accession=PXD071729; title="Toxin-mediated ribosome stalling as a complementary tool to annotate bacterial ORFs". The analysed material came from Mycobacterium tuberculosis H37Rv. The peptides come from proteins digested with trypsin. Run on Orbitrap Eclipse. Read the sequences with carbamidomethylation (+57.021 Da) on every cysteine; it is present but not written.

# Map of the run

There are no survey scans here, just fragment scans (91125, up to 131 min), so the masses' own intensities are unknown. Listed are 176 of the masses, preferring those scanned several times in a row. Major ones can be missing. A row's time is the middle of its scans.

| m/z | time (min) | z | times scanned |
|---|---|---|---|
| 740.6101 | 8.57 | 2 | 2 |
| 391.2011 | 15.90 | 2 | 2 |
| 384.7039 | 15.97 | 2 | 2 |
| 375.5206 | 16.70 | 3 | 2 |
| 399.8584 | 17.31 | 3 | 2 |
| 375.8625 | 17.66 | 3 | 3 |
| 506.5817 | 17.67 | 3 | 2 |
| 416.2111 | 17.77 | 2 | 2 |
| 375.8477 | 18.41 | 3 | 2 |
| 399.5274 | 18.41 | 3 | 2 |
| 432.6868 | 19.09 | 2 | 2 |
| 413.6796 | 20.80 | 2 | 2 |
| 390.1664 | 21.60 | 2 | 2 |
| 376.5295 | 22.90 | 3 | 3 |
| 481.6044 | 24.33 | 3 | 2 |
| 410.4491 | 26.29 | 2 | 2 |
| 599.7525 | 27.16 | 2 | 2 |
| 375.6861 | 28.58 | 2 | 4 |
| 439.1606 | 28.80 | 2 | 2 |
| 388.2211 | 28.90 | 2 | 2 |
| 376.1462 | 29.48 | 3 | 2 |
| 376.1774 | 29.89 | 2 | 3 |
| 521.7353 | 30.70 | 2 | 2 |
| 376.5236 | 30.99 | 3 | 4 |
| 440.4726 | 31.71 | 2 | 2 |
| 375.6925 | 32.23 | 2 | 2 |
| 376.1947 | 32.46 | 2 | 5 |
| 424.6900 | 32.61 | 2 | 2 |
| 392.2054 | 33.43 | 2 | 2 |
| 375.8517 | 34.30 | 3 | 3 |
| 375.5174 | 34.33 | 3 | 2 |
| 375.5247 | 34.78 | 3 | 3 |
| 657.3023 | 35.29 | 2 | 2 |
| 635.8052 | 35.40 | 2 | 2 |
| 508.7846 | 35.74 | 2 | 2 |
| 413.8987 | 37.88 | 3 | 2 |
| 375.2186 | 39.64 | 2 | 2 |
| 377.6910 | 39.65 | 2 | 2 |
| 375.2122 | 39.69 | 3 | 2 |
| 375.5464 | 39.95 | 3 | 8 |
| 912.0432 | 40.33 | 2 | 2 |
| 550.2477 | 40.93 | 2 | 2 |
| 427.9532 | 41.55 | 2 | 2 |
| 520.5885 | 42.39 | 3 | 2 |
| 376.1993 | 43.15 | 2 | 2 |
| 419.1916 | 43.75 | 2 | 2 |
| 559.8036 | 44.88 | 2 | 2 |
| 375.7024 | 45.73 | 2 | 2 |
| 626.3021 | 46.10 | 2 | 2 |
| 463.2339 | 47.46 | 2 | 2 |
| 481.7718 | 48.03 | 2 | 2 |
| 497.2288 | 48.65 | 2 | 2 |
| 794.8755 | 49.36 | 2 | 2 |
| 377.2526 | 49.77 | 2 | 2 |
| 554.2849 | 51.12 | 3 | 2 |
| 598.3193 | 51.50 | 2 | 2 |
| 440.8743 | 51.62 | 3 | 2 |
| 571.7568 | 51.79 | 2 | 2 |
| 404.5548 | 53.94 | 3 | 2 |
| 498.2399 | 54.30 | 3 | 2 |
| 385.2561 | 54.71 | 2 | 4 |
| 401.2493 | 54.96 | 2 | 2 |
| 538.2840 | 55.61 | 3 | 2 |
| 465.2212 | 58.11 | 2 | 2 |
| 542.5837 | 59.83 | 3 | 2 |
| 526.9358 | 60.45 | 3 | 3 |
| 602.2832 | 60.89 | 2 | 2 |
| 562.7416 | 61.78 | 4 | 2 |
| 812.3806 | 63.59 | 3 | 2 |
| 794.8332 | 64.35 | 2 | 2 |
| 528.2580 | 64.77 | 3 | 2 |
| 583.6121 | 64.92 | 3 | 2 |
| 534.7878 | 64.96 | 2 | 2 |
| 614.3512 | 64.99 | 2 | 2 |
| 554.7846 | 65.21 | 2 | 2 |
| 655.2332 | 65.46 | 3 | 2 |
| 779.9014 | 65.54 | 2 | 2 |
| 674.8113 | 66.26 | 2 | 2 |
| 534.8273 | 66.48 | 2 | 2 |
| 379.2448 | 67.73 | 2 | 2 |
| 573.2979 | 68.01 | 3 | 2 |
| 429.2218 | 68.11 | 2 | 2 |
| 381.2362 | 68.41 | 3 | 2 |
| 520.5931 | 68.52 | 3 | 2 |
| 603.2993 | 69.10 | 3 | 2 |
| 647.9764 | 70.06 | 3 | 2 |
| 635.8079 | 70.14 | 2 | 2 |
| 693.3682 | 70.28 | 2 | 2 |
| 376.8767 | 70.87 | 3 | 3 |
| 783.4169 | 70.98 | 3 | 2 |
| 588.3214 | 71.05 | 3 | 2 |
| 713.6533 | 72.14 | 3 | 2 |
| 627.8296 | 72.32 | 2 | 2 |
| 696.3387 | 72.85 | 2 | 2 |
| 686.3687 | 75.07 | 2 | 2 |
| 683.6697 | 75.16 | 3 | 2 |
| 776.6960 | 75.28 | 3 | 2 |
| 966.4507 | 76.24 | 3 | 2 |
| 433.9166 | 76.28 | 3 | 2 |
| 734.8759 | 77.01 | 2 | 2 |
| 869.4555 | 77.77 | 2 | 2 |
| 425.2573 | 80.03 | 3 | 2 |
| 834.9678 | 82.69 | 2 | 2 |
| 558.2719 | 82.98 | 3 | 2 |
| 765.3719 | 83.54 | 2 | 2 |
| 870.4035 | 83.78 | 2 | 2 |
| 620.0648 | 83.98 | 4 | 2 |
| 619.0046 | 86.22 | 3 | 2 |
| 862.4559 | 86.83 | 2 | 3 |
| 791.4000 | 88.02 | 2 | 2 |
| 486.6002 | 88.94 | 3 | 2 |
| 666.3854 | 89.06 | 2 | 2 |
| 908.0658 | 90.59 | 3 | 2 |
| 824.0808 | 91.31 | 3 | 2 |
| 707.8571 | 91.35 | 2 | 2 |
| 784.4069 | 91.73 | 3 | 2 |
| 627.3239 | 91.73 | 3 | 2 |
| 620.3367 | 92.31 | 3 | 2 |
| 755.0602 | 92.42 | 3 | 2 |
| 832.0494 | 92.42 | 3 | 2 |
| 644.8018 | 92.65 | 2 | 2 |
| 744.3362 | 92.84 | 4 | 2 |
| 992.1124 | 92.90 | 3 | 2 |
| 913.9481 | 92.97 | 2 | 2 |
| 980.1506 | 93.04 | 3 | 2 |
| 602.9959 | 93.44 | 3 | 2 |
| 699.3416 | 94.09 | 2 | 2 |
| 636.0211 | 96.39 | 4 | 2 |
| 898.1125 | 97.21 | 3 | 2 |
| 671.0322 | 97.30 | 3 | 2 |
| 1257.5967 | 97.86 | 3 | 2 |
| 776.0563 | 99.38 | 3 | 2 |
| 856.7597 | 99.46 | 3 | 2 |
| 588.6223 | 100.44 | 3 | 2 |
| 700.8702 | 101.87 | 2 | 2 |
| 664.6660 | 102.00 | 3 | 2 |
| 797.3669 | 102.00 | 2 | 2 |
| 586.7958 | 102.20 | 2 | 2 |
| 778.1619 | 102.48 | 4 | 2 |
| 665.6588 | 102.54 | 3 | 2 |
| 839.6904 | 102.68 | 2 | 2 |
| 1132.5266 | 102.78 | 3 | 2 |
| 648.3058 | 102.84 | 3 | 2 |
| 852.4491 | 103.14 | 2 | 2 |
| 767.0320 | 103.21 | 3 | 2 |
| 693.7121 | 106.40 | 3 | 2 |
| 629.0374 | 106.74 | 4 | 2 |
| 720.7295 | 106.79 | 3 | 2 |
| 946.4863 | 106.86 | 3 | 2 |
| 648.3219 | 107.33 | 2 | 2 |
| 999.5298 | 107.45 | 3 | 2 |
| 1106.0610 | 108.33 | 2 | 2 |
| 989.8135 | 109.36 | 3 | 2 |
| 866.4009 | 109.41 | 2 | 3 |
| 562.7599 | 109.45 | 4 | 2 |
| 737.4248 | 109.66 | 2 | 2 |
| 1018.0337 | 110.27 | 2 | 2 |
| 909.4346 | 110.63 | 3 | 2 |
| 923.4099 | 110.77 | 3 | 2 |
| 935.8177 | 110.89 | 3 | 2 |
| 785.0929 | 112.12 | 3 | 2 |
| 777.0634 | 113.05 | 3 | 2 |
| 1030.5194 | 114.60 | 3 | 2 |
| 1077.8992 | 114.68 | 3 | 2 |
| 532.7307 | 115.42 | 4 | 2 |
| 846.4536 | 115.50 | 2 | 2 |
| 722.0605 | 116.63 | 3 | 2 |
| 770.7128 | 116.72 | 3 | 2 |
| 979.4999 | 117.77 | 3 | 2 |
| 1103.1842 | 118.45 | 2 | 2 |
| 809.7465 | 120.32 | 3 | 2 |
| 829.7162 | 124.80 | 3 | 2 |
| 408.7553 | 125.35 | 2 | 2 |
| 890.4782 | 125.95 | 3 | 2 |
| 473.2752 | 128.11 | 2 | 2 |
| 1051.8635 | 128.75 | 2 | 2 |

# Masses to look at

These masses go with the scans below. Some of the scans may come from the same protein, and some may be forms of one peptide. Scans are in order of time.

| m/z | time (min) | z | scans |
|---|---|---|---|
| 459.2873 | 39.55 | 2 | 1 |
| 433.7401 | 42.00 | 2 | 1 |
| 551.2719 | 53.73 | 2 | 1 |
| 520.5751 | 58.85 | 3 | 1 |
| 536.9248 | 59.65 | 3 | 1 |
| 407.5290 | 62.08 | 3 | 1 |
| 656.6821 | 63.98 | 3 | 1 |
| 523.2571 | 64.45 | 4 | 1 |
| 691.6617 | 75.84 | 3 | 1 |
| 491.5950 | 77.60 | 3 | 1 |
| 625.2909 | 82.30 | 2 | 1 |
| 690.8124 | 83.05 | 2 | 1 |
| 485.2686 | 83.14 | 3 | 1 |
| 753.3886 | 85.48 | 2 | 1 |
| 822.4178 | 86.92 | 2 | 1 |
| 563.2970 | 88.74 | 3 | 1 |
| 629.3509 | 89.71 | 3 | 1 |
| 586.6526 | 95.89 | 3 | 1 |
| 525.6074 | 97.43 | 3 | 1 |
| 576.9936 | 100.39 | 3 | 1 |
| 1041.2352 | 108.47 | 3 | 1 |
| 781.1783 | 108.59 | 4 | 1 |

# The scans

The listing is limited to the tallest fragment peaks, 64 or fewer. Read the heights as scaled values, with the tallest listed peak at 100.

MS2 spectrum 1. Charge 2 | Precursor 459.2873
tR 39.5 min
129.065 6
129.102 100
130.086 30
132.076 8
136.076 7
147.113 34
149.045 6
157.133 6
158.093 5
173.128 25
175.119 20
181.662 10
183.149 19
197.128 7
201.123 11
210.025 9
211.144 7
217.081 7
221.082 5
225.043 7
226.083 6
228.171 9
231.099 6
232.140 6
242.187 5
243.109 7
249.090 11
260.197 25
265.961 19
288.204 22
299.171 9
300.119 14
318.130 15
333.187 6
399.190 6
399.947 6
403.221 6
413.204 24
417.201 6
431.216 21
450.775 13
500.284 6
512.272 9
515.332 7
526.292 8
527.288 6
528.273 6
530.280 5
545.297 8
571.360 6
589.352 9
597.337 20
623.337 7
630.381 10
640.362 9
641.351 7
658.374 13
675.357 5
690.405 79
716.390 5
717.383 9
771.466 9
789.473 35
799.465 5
Assignment: KVTESLIK
How sure: 99%
Fragment annotation:
m/z 147.113: y1
m/z 260.197: y2
m/z 589.352: y5
m/z 690.405: y6
m/z 789.473: y7
m/z 228.171: b2
m/z 545.297: b5
m/z 658.374: b6
m/z 771.466: b7
m/z 129.102: y1-18
m/z 130.086: y1-17
m/z 242.187: y2-18
m/z 211.144: b2-17
m/z 527.288: b5-18
m/z 640.362: b6-18
m/z 641.351: b6-17
m/z 630.381: a6
m/z 450.775: parent-17^2+
m/z 300.119: internal TES-18
m/z 318.130: internal TES
m/z 417.201: internal VTES
m/z 431.216: internal TESL

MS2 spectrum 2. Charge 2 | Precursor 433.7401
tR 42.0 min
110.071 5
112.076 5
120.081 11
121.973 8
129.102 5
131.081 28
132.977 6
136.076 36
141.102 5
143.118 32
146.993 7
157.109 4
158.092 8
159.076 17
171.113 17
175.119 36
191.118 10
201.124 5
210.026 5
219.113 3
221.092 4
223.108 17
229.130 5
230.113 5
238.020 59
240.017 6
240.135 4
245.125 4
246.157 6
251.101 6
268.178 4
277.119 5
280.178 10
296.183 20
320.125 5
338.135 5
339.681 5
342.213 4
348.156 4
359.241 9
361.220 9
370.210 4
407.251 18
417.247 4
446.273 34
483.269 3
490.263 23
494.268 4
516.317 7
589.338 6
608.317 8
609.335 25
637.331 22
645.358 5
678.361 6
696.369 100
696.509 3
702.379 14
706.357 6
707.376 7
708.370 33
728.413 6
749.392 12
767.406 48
Assignment: VASYSLAR
How sure: 99%
Fragment annotation:
m/z 175.119: y1
m/z 246.157: y2
m/z 359.241: y3
m/z 446.273: y4
m/z 609.335: y5
m/z 696.369: y6
m/z 767.406: y7
m/z 171.113: b2
m/z 157.109: y1-18
m/z 158.092: y1-17
m/z 229.130: y2-17
m/z 342.213: y3-17
m/z 678.361: y6-18
m/z 339.681: y6-18^2+
m/z 749.392: y7-18
m/z 240.135: b3-18
m/z 143.118: a2
m/z 201.124: internal SL
m/z 223.108: internal SY-28
m/z 251.101: internal SY
m/z 320.125: internal SYS-18
m/z 338.135: internal SYS
m/z 136.076: Imm-Y
Looks chimeric with: SAAFEVSR, charge 2, m/z 433.72; its peaks: b2 159.076, b3 230.113, y3 361.220, y4 490.263, y5 637.331, y6 708.370

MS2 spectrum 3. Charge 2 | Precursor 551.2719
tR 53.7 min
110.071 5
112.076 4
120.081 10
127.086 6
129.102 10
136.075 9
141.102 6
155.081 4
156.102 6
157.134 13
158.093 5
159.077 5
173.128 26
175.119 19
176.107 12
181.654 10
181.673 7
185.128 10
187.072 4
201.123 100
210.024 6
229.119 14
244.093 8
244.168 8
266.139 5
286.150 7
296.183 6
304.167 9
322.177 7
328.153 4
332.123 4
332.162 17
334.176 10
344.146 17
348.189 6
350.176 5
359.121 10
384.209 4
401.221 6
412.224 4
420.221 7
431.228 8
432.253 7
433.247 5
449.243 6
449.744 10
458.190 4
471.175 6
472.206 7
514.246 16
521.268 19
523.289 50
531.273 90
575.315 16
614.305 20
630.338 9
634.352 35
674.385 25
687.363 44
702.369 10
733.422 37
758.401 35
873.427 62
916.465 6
Assignment: DIDAGVPMQR
How sure: 99%
Fragment annotation:
m/z 175.119: y1
m/z 531.273: y4
m/z 630.338: y5
m/z 687.363: y6
m/z 758.401: y7
m/z 873.427: y8
m/z 229.119: b2
m/z 344.146: b3
m/z 472.206: b5
m/z 158.093: y1-17
m/z 286.150: y2-17
m/z 514.246: y4-17
m/z 201.123: a2
m/z 159.077: internal DA-28
m/z 187.072: internal DA
m/z 244.093: internal DAG

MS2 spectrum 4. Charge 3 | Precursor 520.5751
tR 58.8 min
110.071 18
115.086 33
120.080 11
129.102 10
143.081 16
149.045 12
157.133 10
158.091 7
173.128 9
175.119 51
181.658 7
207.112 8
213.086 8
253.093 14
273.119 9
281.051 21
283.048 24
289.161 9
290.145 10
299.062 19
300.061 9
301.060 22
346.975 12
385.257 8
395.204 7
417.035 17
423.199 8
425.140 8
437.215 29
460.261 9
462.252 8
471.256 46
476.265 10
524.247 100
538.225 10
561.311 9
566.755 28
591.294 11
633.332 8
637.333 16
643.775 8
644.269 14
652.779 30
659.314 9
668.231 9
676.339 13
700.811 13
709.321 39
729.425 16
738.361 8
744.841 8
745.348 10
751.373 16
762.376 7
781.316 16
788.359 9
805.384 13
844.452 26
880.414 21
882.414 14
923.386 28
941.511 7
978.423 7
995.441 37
Assignment: AALGDHDENISFDR
How sure: 99%
Fragment annotation:
m/z 175.119: y1
m/z 290.145: y2
m/z 437.215: y3
m/z 524.247: y4
m/z 637.333: y5
m/z 751.373: y6
m/z 880.414: y7
m/z 995.441: y8
m/z 566.755: y9^2+
m/z 652.779: y11^2+
m/z 709.321: y12^2+
m/z 744.841: y13^2+
m/z 143.081: b2
m/z 923.386: b9
m/z 158.091: y1-17
m/z 273.119: y2-17
m/z 978.423: y8-17
m/z 643.775: y11-18^2+
m/z 644.269: y11-17^2+
m/z 700.811: y12-17^2+
m/z 115.086: a2
m/z 253.093: internal DH
m/z 423.199: internal LGDH
m/z 425.140: internal GDHD
m/z 110.071: Imm-H
m/z 120.080: Imm-F
m/z 745.348: y13^2+ M+1
Looks chimeric with: VPDSSGLPLR, charge 2, m/z 520.79; its peaks: y3 385.257, y7 729.425, y8 844.452, y9 941.511

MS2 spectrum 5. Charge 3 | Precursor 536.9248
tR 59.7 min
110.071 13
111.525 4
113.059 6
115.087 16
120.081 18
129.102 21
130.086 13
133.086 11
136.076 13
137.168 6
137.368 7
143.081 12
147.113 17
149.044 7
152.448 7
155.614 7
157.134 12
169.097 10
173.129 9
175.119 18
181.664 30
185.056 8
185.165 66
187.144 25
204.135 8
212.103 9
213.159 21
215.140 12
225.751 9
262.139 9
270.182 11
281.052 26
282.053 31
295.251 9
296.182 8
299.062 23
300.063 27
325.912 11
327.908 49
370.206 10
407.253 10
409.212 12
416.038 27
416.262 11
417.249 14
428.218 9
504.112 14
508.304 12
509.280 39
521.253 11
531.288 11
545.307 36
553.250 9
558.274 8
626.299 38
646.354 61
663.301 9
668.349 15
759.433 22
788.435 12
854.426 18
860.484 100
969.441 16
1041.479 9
Assignment: AAVDPNADWHDQIR isolated at M+1
How sure: 90%
Fragment annotation:
m/z 175.119: y1
m/z 416.262: y3
m/z 531.288: y4
m/z 668.349: y5
m/z 854.426: y6
m/z 626.299: y10^2+
m/z 143.081: b2
m/z 115.087: a2
m/z 110.071: Imm-H

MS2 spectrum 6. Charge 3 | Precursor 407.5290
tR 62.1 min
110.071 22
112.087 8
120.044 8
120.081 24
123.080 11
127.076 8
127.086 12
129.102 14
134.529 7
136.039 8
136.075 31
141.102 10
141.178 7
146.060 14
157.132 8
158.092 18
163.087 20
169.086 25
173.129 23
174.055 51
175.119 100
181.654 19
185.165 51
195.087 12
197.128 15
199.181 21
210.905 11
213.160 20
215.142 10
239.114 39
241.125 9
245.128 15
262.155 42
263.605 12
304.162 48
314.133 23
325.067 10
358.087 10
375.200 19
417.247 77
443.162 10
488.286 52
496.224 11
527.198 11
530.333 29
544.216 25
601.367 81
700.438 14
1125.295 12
Assignment: no confident match

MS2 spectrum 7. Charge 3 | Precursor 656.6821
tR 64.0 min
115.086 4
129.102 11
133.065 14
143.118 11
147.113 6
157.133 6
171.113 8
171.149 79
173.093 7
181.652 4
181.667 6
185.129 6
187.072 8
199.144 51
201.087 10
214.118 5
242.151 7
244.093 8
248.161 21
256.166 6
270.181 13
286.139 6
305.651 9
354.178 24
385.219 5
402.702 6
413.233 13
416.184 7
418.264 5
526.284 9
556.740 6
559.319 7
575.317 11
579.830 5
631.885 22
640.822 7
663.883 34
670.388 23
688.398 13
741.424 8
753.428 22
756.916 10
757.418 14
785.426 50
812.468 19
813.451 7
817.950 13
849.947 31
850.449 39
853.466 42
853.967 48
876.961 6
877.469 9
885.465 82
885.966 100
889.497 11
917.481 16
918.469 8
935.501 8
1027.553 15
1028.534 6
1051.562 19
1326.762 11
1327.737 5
Assignment: GSDRPPPPLPEHIVEATR
How sure: 90%
Fragment annotation:
m/z 575.317: y5
m/z 688.398: y6
m/z 413.233: y7^2+
m/z 1051.562: y9
m/z 526.284: y9^2+
m/z 416.184: b4
m/z 305.651: b6^2+
m/z 354.178: b7^2+
m/z 402.702: b8^2+
m/z 917.481: b9
m/z 640.822: b12^2+
m/z 670.388: y6-18

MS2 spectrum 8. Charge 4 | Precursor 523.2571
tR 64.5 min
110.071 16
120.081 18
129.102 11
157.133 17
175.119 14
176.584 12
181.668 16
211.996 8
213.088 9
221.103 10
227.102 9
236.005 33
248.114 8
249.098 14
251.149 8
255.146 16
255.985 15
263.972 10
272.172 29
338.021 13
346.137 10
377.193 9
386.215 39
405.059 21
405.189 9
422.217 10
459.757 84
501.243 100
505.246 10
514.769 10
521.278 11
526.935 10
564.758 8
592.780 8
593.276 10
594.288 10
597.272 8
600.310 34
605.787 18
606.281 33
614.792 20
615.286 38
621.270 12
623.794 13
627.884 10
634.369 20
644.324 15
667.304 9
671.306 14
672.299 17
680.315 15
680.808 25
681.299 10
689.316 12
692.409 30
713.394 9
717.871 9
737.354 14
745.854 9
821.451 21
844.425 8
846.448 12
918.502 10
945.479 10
Assignment: QHGVTDEQLHTMLVDNPR
How sure: 99%
Fragment annotation:
m/z 175.119: y1
m/z 272.172: y2
m/z 386.215: y3
m/z 501.243: y4
m/z 600.310: y5
m/z 713.394: y6
m/z 945.479: y8
m/z 422.217: b4
m/z 623.794: b11^2+
m/z 689.316: b12^2+
m/z 745.854: b13^2+
m/z 255.146: y2-17
m/z 717.871: y12-18^2+
m/z 248.114: b2-18
m/z 249.098: b2-17
m/z 405.189: b4-17
m/z 505.246: b5-18
m/z 621.270: b6-17
m/z 564.758: b10-17^2+
m/z 614.792: b11-18^2+
m/z 615.286: b11-17^2+
m/z 680.315: b12-18^2+
m/z 680.808: b12-17^2+
m/z 251.149: internal LH
m/z 110.071: Imm-H

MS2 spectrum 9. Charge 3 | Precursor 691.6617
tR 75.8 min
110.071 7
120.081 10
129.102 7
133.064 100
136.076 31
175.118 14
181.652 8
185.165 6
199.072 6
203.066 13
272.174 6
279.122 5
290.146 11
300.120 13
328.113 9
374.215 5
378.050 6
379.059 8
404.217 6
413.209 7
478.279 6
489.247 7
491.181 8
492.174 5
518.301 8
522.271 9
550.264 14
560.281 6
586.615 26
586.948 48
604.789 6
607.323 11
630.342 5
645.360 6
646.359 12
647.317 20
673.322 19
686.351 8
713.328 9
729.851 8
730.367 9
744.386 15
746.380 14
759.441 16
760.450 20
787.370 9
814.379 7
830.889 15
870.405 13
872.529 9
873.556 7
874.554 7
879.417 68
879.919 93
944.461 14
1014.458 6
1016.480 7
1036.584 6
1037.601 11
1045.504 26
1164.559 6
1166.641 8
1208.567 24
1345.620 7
Assignment: VLGPAGM(+15.99)TDTGFYVSADAQR isolated at M+1
How sure: 90%
Fragment annotation:
m/z 175.118: y1
m/z 374.215: y3
m/z 489.247: y4
m/z 560.281: y5
m/z 647.317: y6
m/z 746.380: y7
m/z 1016.480: b11
m/z 185.165: a2
m/z 120.081: Imm-F
m/z 136.076: Imm-Y

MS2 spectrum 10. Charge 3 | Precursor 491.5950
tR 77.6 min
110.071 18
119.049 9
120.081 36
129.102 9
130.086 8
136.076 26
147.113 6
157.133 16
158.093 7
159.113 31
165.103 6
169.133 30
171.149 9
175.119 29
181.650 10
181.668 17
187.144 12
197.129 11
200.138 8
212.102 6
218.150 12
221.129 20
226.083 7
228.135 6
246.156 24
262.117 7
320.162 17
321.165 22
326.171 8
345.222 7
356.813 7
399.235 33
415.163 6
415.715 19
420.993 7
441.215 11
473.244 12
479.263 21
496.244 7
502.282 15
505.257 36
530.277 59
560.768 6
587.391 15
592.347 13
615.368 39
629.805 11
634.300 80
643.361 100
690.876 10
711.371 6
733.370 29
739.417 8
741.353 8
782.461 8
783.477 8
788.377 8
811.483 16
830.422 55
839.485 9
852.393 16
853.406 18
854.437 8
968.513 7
Assignment: RLEMLPVECVAR
How sure: 99%
Fragment annotation:
m/z 175.119: y1
m/z 246.156: y2
m/z 345.222: y3
m/z 505.257: y4
m/z 634.300: y5
m/z 733.370: y6
m/z 830.422: y7
m/z 415.715: y7^2+
m/z 399.235: b3
m/z 530.277: b4
m/z 643.361: b5
m/z 839.485: b7
m/z 968.513: b8
m/z 158.093: y1-17
m/z 502.282: a4
m/z 615.368: a5
m/z 811.483: a7
m/z 169.133: internal PV-28
m/z 197.129: internal PV
m/z 326.171: internal PVE

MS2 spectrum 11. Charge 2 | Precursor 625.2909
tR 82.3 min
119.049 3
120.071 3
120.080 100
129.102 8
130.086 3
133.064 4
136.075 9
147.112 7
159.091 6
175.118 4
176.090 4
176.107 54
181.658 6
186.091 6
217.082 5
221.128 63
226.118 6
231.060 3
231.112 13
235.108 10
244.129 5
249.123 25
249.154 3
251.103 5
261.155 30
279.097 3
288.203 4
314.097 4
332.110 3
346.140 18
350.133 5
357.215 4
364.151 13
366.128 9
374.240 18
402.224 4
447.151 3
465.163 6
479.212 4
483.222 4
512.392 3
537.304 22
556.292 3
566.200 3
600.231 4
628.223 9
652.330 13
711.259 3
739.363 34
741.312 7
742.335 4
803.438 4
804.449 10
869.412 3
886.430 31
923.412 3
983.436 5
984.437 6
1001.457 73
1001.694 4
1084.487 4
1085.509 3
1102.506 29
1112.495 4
Assignment: FTDFSDYLNK
How sure: 99%
Fragment annotation:
m/z 147.112: y1
m/z 261.155: y2
m/z 374.240: y3
m/z 537.304: y4
m/z 652.330: y5
m/z 739.363: y6
m/z 886.430: y7
m/z 1001.457: y8
m/z 1102.506: y9
m/z 249.123: b2
m/z 364.151: b3
m/z 129.102: y1-18
m/z 130.086: y1-17
m/z 244.129: y2-17
m/z 357.215: y3-17
m/z 869.412: y7-17
m/z 984.437: y8-17
m/z 1084.487: y9-18
m/z 231.112: b2-18
m/z 346.140: b3-18
m/z 221.128: a2
m/z 217.082: internal TD
m/z 235.108: internal FS
m/z 251.103: internal DY-28
m/z 279.097: internal DY
m/z 350.133: internal DFS
m/z 366.128: internal SDY
m/z 465.163: internal DFSD
m/z 479.212: internal SDYL
m/z 120.080: Imm-F
m/z 136.075: Imm-Y

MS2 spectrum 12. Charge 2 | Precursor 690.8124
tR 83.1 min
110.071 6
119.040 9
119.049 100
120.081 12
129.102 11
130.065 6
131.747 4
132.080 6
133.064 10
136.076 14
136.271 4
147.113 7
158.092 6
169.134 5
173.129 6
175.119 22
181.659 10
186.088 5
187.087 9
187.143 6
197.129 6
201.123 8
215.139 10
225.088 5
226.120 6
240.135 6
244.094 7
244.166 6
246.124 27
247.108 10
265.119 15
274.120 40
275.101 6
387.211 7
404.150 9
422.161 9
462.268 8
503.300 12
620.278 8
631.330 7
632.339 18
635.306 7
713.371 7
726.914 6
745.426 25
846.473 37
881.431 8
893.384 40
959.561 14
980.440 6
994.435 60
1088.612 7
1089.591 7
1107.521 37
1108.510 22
Assignment: SWLTGSESGWDR
How sure: 90%
Fragment annotation:
m/z 175.119: y1
m/z 620.278: y5
m/z 893.384: y8
m/z 994.435: y9
m/z 1107.521: y10
m/z 274.120: b2
m/z 387.211: b3
m/z 158.092: y1-17
m/z 246.124: a2

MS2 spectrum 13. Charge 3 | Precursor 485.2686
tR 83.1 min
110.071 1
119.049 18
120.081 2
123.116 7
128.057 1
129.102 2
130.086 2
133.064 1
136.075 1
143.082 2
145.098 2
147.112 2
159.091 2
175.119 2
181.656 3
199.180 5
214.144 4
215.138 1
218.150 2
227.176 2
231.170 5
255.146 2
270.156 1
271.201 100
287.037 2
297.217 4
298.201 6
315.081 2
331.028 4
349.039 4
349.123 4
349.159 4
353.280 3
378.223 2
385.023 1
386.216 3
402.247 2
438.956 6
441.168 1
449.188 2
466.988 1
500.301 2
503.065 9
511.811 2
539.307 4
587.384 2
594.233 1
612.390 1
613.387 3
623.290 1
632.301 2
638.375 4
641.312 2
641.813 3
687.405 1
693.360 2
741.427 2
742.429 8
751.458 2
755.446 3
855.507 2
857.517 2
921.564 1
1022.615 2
Assignment: STGWTGLIVHGAVR
How sure: 90%
Fragment annotation:
m/z 175.119: y1
m/z 402.247: y4
m/z 539.307: y5
m/z 270.156: y5^2+
m/z 638.375: y6
m/z 751.458: y7
m/z 921.564: y9
m/z 1022.615: y10
m/z 511.811: y10^2+
m/z 110.071: Imm-H
m/z 159.091: Imm-W

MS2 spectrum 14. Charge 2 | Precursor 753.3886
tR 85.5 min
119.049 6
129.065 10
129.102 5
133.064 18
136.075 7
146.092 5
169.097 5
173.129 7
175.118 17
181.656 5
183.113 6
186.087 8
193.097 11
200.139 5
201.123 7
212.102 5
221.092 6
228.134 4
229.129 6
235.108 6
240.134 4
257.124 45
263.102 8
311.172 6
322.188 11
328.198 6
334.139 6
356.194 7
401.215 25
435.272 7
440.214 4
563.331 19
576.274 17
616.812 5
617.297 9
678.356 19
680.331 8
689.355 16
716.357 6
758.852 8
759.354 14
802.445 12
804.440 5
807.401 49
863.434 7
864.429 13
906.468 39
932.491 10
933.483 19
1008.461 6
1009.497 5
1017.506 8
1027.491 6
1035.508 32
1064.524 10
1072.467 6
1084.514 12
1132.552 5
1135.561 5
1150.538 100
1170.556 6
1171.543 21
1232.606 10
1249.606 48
Assignment: EFPSLGAAAYPVQR
How sure: 60%
Lower-ranked matches: RGWLQHGPGPSSAR - 5%
Fragment annotation (best match):
m/z 175.118: y1
m/z 804.440: y7
m/z 932.491: y9
m/z 136.075: Imm-Y
Looks chimeric with: SGEPAMMLIGGDATR, charge 2, m/z 753.36; its peaks: y6 576.274, y7 689.355, y8 802.445, y9 933.483, y10 1064.524, y11 1135.561, y12 1232.606

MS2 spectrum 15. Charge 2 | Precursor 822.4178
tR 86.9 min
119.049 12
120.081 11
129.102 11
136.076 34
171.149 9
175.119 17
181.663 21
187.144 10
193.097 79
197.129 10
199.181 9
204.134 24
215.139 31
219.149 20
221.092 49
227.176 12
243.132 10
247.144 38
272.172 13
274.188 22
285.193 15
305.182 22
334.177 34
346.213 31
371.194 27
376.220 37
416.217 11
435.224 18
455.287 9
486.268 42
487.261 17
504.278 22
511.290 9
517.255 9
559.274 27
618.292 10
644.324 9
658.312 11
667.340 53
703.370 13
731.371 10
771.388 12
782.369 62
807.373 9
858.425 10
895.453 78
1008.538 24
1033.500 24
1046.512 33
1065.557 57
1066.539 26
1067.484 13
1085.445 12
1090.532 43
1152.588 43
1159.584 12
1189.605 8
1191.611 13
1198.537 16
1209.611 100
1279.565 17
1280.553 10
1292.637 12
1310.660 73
Assignment: GYLTGSGLLDYQATGK
How sure: 99%
Fragment annotation:
m/z 204.134: y2
m/z 305.182: y3
m/z 376.220: y4
m/z 504.278: y5
m/z 667.340: y6
m/z 782.369: y7
m/z 895.453: y8
m/z 1008.538: y9
m/z 1065.557: y10
m/z 1152.588: y11
m/z 1209.611: y12
m/z 1310.660: y13
m/z 221.092: b2
m/z 334.177: b3
m/z 435.224: b4
m/z 129.102: y1-18
m/z 486.268: y5-18
m/z 1191.611: y12-18
m/z 703.370: y14-18^2+
m/z 618.292: b7-18
m/z 731.371: b8-18
m/z 193.097: a2
m/z 187.144: internal LT-28
m/z 197.129: internal LT-18
m/z 199.181: internal LL-28
m/z 215.139: internal LT
m/z 227.176: internal LL
m/z 136.076: Imm-Y
Looks chimeric with: VFVVLYDM(+15.99)TPADEK, charge 2, m/z 821.91; its peaks: b2 247.144, b3 346.213, y5 559.274, y9 1085.445, y10 1198.537

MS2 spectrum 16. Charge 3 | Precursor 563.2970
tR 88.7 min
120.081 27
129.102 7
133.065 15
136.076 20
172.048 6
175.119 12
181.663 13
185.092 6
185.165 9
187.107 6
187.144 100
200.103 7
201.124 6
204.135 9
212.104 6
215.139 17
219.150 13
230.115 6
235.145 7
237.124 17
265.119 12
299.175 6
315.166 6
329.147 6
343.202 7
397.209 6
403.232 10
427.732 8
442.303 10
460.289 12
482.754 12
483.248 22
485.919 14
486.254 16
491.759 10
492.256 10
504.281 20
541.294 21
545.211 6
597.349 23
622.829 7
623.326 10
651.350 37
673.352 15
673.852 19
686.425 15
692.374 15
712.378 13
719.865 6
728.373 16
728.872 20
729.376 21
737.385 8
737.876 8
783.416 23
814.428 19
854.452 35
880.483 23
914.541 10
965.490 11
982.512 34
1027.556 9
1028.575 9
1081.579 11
Assignment: TLQTYVQAADHALTR
How sure: 99%
Fragment annotation:
m/z 175.119: y1
m/z 460.289: y4
m/z 597.349: y5
m/z 299.175: y5^2+
m/z 712.378: y6
m/z 783.416: y7
m/z 854.452: y8
m/z 427.732: y8^2+
m/z 982.512: y9
m/z 491.759: y9^2+
m/z 1081.579: y10
m/z 541.294: y10^2+
m/z 622.829: y11^2+
m/z 673.352: y12^2+
m/z 737.385: y13^2+
m/z 215.139: b2
m/z 343.202: b3
m/z 965.490: y9-17
m/z 482.754: y9-18^2+
m/z 483.248: y9-17^2+
m/z 728.373: y13-18^2+
m/z 728.872: y13-17^2+
m/z 187.144: a2
m/z 200.103: internal QA
m/z 212.104: internal QT-18
m/z 230.115: internal QT
m/z 237.124: internal TY-28
m/z 265.119: internal TY
m/z 136.076: Imm-Y
m/z 492.256: y9^2+ M+1
m/z 623.326: y11^2+ M+1
m/z 673.852: y12^2+ M+1
m/z 729.376: y13-17^2+ M+1

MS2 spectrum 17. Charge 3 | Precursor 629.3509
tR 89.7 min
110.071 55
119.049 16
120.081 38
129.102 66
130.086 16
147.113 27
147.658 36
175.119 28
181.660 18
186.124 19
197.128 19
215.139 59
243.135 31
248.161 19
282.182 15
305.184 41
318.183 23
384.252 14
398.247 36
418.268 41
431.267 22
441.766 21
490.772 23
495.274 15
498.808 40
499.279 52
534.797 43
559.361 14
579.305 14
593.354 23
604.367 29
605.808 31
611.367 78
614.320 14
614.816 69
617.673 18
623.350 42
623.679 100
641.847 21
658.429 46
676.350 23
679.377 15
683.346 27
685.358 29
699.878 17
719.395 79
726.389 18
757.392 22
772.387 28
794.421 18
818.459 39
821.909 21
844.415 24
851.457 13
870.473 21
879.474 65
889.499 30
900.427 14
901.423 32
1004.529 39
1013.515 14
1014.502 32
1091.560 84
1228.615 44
Assignment: KGLFLVHSDAVDSVLGTK
How sure: 99%
Fragment annotation:
m/z 147.113: y1
m/z 248.161: y2
m/z 305.184: y3
m/z 418.268: y4
m/z 604.367: y6
m/z 719.395: y7
m/z 818.459: y8
m/z 889.499: y9
m/z 1004.529: y10
m/z 1091.560: y11
m/z 1228.615: y12
m/z 614.816: y12^2+
m/z 794.421: y15^2+
m/z 879.474: y17^2+
m/z 186.124: b2
m/z 559.361: b5
m/z 658.429: b6
m/z 398.247: b7^2+
m/z 441.766: b8^2+
m/z 499.279: b9^2+
m/z 534.797: b10^2+
m/z 641.847: b12^2+
m/z 685.358: b13^2+
m/z 870.473: b17^2+
m/z 129.102: y1-18
m/z 130.086: y1-17
m/z 605.808: y12-18^2+
m/z 282.182: b3-17
m/z 490.772: b9-17^2+
m/z 676.350: b13-18^2+
m/z 726.389: b14-17^2+
m/z 623.350: parent-18^3+
m/z 623.679: parent-17^3+
m/z 318.183: internal GLF
m/z 431.267: internal GLFL
m/z 110.071: Imm-H
m/z 120.081: Imm-F

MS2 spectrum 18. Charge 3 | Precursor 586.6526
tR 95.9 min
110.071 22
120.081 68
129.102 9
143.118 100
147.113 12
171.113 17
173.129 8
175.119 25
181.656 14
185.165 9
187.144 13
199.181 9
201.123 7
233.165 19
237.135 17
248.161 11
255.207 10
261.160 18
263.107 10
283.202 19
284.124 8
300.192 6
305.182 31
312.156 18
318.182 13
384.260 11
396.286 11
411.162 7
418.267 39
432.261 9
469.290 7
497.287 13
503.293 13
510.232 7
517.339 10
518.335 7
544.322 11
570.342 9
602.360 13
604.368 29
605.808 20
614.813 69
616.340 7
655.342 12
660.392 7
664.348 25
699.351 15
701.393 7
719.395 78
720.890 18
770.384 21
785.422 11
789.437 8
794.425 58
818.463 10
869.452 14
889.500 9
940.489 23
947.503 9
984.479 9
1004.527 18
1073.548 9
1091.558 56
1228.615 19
Against scan 17, this peptide measures about 128.09 Da lighter. Recurring here: that scan's y7, y8, y9, y10, y11, y12, y12^2+ and y15^2+.
Assignment: GLFLVHSDAVDSVLGTK
How sure: 99%
Fragment annotation:
m/z 147.113: y1
m/z 248.161: y2
m/z 305.182: y3
m/z 418.267: y4
m/z 517.339: y5
m/z 604.368: y6
m/z 719.395: y7
m/z 818.463: y8
m/z 889.500: y9
m/z 1004.527: y10
m/z 1091.558: y11
m/z 1228.615: y12
m/z 614.813: y12^2+
m/z 664.348: y13^2+
m/z 720.890: y14^2+
m/z 794.425: y15^2+
m/z 171.113: b2
m/z 318.182: b3
m/z 869.452: b8
m/z 940.489: b9
m/z 129.102: y1-18
m/z 201.123: y4-17^2+
m/z 1073.548: y11-18
m/z 605.808: y12-18^2+
m/z 655.342: y13-18^2+
m/z 785.422: y15-18^2+
m/z 143.118: a2
m/z 233.165: internal LF-28
m/z 237.135: internal VH
m/z 261.160: internal LF
m/z 300.192: internal SVL
m/z 411.162: internal HSDA
m/z 497.287: internal FLVH
m/z 110.071: Imm-H
m/z 120.081: Imm-F

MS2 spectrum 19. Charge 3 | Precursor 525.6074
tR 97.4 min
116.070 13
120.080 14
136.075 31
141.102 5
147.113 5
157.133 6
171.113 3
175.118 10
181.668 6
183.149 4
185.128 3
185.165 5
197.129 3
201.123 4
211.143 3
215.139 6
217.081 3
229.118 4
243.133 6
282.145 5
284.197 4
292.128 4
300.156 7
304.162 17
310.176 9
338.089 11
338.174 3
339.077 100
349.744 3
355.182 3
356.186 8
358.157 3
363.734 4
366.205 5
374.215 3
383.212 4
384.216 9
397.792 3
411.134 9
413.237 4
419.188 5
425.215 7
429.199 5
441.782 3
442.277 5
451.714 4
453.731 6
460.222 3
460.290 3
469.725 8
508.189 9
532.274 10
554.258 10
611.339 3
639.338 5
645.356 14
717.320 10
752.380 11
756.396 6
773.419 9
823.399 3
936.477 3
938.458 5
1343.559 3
Assignment: IEDAPLYQIIDER
How sure: 99%
Fragment annotation:
m/z 175.118: y1
m/z 304.162: y2
m/z 419.188: y3
m/z 532.274: y4
m/z 645.356: y5
m/z 773.419: y6
m/z 936.477: y7
m/z 243.133: b2
m/z 358.157: b3
m/z 429.199: b4
m/z 639.338: b6
m/z 756.396: y6-17
m/z 460.222: y7-17^2+
m/z 215.139: a2
m/z 611.339: a6
m/z 136.075: Imm-Y

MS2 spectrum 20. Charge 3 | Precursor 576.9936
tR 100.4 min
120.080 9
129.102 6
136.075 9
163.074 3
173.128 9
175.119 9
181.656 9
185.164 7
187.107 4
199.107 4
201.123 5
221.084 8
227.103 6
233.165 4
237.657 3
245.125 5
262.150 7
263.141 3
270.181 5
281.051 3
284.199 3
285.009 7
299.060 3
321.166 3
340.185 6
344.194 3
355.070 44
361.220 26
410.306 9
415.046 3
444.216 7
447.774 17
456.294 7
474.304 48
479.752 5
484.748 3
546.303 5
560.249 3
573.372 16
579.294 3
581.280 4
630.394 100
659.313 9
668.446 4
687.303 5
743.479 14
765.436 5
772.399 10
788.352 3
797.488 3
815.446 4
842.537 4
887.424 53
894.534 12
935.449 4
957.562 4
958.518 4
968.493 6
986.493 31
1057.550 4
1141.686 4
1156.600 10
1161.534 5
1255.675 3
Assignment: VTYSHAIDVLGVIVSR
How sure: 99%
Fragment annotation:
m/z 175.119: y1
m/z 262.150: y2
m/z 361.220: y3
m/z 474.304: y4
m/z 237.657: y4^2+
m/z 573.372: y5
m/z 630.394: y6
m/z 743.479: y7
m/z 842.537: y8
m/z 957.562: y9
m/z 1141.686: y11
m/z 815.446: y15^2+
m/z 201.123: b2
m/z 659.313: b6
m/z 772.399: b7
m/z 887.424: b8
m/z 444.216: b8^2+
m/z 986.493: b9
m/z 1156.600: b11
m/z 1255.675: b12
m/z 245.125: y2-17
m/z 344.194: y3-17
m/z 456.294: y4-18
m/z 968.493: b9-18
m/z 484.748: b9-18^2+
m/z 173.128: a2
m/z 187.107: internal VS
m/z 270.181: internal VLG
m/z 136.075: Imm-Y

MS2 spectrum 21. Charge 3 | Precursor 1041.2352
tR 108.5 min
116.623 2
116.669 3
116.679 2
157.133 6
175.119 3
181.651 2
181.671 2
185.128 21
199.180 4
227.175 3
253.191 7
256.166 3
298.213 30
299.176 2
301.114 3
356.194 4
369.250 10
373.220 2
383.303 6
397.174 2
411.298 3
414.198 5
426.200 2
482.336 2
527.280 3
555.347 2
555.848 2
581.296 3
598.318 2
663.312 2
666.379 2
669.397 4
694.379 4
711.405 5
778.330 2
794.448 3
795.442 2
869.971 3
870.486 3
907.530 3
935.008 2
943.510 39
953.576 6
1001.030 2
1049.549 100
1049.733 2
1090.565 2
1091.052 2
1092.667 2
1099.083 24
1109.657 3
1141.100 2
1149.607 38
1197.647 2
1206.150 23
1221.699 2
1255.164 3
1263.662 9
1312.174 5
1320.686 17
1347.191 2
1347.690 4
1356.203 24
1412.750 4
Assignment: IALIANDLTVPDFSNAEVERPLAVSLPTR
How sure: 99%
Fragment annotation:
m/z 175.119: y1
m/z 373.220: y3
m/z 953.576: y9
m/z 555.347: y10^2+
m/z 669.397: y12^2+
m/z 869.971: y16^2+
m/z 943.510: y17^2+
m/z 1001.030: y18^2+
m/z 1049.549: y19^2+
m/z 1099.083: y20^2+
m/z 1149.607: y21^2+
m/z 1206.150: y22^2+
m/z 1263.662: y23^2+
m/z 1320.686: y24^2+
m/z 1356.203: y25^2+
m/z 1412.750: y26^2+
m/z 185.128: b2
m/z 298.213: b3
m/z 411.298: b4
m/z 482.336: b5
m/z 711.405: b7
m/z 356.194: y3-17
m/z 1221.699: y11-17
m/z 1090.565: y20-17^2+
m/z 1141.100: y21-17^2+
m/z 1197.647: y22-17^2+
m/z 1255.164: y23-17^2+
m/z 1312.174: y24-17^2+
m/z 1347.191: y25-18^2+
m/z 1347.690: y25-17^2+
m/z 694.379: b7-17
m/z 907.530: b9-18
m/z 157.133: a2
m/z 383.303: a4
m/z 199.180: internal LI-28
m/z 227.175: internal LI
m/z 301.114: internal AND
m/z 369.250: internal ALIA
m/z 414.198: internal IAND
m/z 555.848: y10^2+ M+1

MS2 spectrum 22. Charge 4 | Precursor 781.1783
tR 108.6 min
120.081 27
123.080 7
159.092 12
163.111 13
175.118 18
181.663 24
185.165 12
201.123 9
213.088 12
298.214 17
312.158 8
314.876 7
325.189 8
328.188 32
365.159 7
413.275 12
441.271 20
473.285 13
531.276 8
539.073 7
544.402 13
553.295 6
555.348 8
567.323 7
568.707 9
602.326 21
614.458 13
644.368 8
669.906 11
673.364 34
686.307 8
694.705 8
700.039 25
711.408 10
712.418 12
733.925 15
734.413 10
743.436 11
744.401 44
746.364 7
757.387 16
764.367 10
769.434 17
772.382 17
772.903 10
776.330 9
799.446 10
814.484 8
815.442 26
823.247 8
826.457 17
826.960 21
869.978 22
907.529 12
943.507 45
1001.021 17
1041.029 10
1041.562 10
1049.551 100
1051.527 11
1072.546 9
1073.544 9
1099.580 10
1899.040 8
Same neutral mass as scan 21, at another charge and at about the same time. Recurring here: scan 21's b3, b7, y1, y10^2+, y16^2+, y17^2+, y18^2+ and y19^2+.
Assignment: IALIANDLTVPDFSNAEVERPLAVSLPTR
How sure: 90%
Fragment annotation:
m/z 175.118: y1
m/z 743.436: y7
m/z 555.348: y10^2+
m/z 733.925: y13^2+
m/z 769.434: y14^2+
m/z 826.457: y15^2+
m/z 869.978: y16^2+
m/z 943.507: y17^2+
m/z 1001.021: y18^2+
m/z 1049.551: y19^2+
m/z 700.039: y19^3+
m/z 298.214: b3
m/z 711.408: b7
m/z 328.188: y6-17^2+
m/z 1041.029: y19-17^2+
m/z 907.529: b9-18
m/z 201.123: internal TV
m/z 213.088: internal PD
m/z 312.158: internal VPD
m/z 120.081: Imm-F
m/z 826.960: y15^2+ M+1

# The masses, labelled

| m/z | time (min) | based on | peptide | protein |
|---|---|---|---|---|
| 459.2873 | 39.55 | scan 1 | KVTESLIK | dnaE1 |
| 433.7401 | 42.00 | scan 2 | VASYSLAR | dnaE1 |
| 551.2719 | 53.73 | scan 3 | DIDAGVPMQR | Rv1367c |
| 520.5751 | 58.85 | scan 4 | AALGDHDENISFDR | purC |
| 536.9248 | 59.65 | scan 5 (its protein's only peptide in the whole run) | AAVDPNADWHDQIR isolated at M+1 | Possible transcriptional regulatory protein (P96812) (rests on one peptide) |
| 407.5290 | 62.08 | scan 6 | unknown | - |
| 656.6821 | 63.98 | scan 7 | GSDRPPPPLPEHIVEATR | purC |
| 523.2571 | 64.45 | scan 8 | QHGVTDEQLHTMLVDNPR | php |
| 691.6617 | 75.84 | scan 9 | VLGPAGM(+15.99)TDTGFYVSADAQR isolated at M+1 | Rv1367c |
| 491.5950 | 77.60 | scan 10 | RLEMLPVECVAR | purC |
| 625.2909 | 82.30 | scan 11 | FTDFSDYLNK | dnaE1 |
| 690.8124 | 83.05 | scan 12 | SWLTGSESGWDR | purC |
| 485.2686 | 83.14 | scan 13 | STGWTGLIVHGAVR | rraA |
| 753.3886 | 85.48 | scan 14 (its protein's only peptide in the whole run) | EFPSLGAAAYPVQR (uncertain) | Possible transcriptional regulatory protein (P96812), if the peptide is right (rests on one peptide) |
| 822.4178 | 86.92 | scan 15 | GYLTGSGLLDYQATGK | purC |
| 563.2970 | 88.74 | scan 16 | TLQTYVQAADHALTR | purC |
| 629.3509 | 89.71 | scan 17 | KGLFLVHSDAVDSVLGTK | dnaE1 |
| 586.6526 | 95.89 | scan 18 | GLFLVHSDAVDSVLGTK | dnaE1 |
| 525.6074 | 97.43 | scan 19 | IEDAPLYQIIDER | Rv1367c |
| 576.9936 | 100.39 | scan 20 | VTYSHAIDVLGVIVSR | Rv1367c |
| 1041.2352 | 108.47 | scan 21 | IALIANDLTVPDFSNAEVERPLAVSLPTR | dnaE1 |
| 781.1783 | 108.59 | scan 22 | IALIANDLTVPDFSNAEVERPLAVSLPTR | dnaE1 |

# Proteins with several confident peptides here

- Scans 1, 2, 11, 17, 18, 21 and 22: 6 peptides of DNA polymerase III subunit alpha (dnaE1, P9WNT7). These scans cover residues 724-731, 885-894, 903-910, 922-939 and 1091-1119 of its 1184 residues.
- Scans 3, 9, 19 and 20: 4 peptides of Protein Rv1367c (Rv1367c, P9WLZ3). These scans cover residues 42-51 and 169-217 of its 401 residues.
- Scans 4, 7, 10, 12, 15 and 16: 6 peptides of Phosphoribosylaminoimidazole-succinocarboxamide synthase (purC, P9WHN1). These scans cover residues 92-119, 146-159, 176-190 and 245-274 of its 297 residues.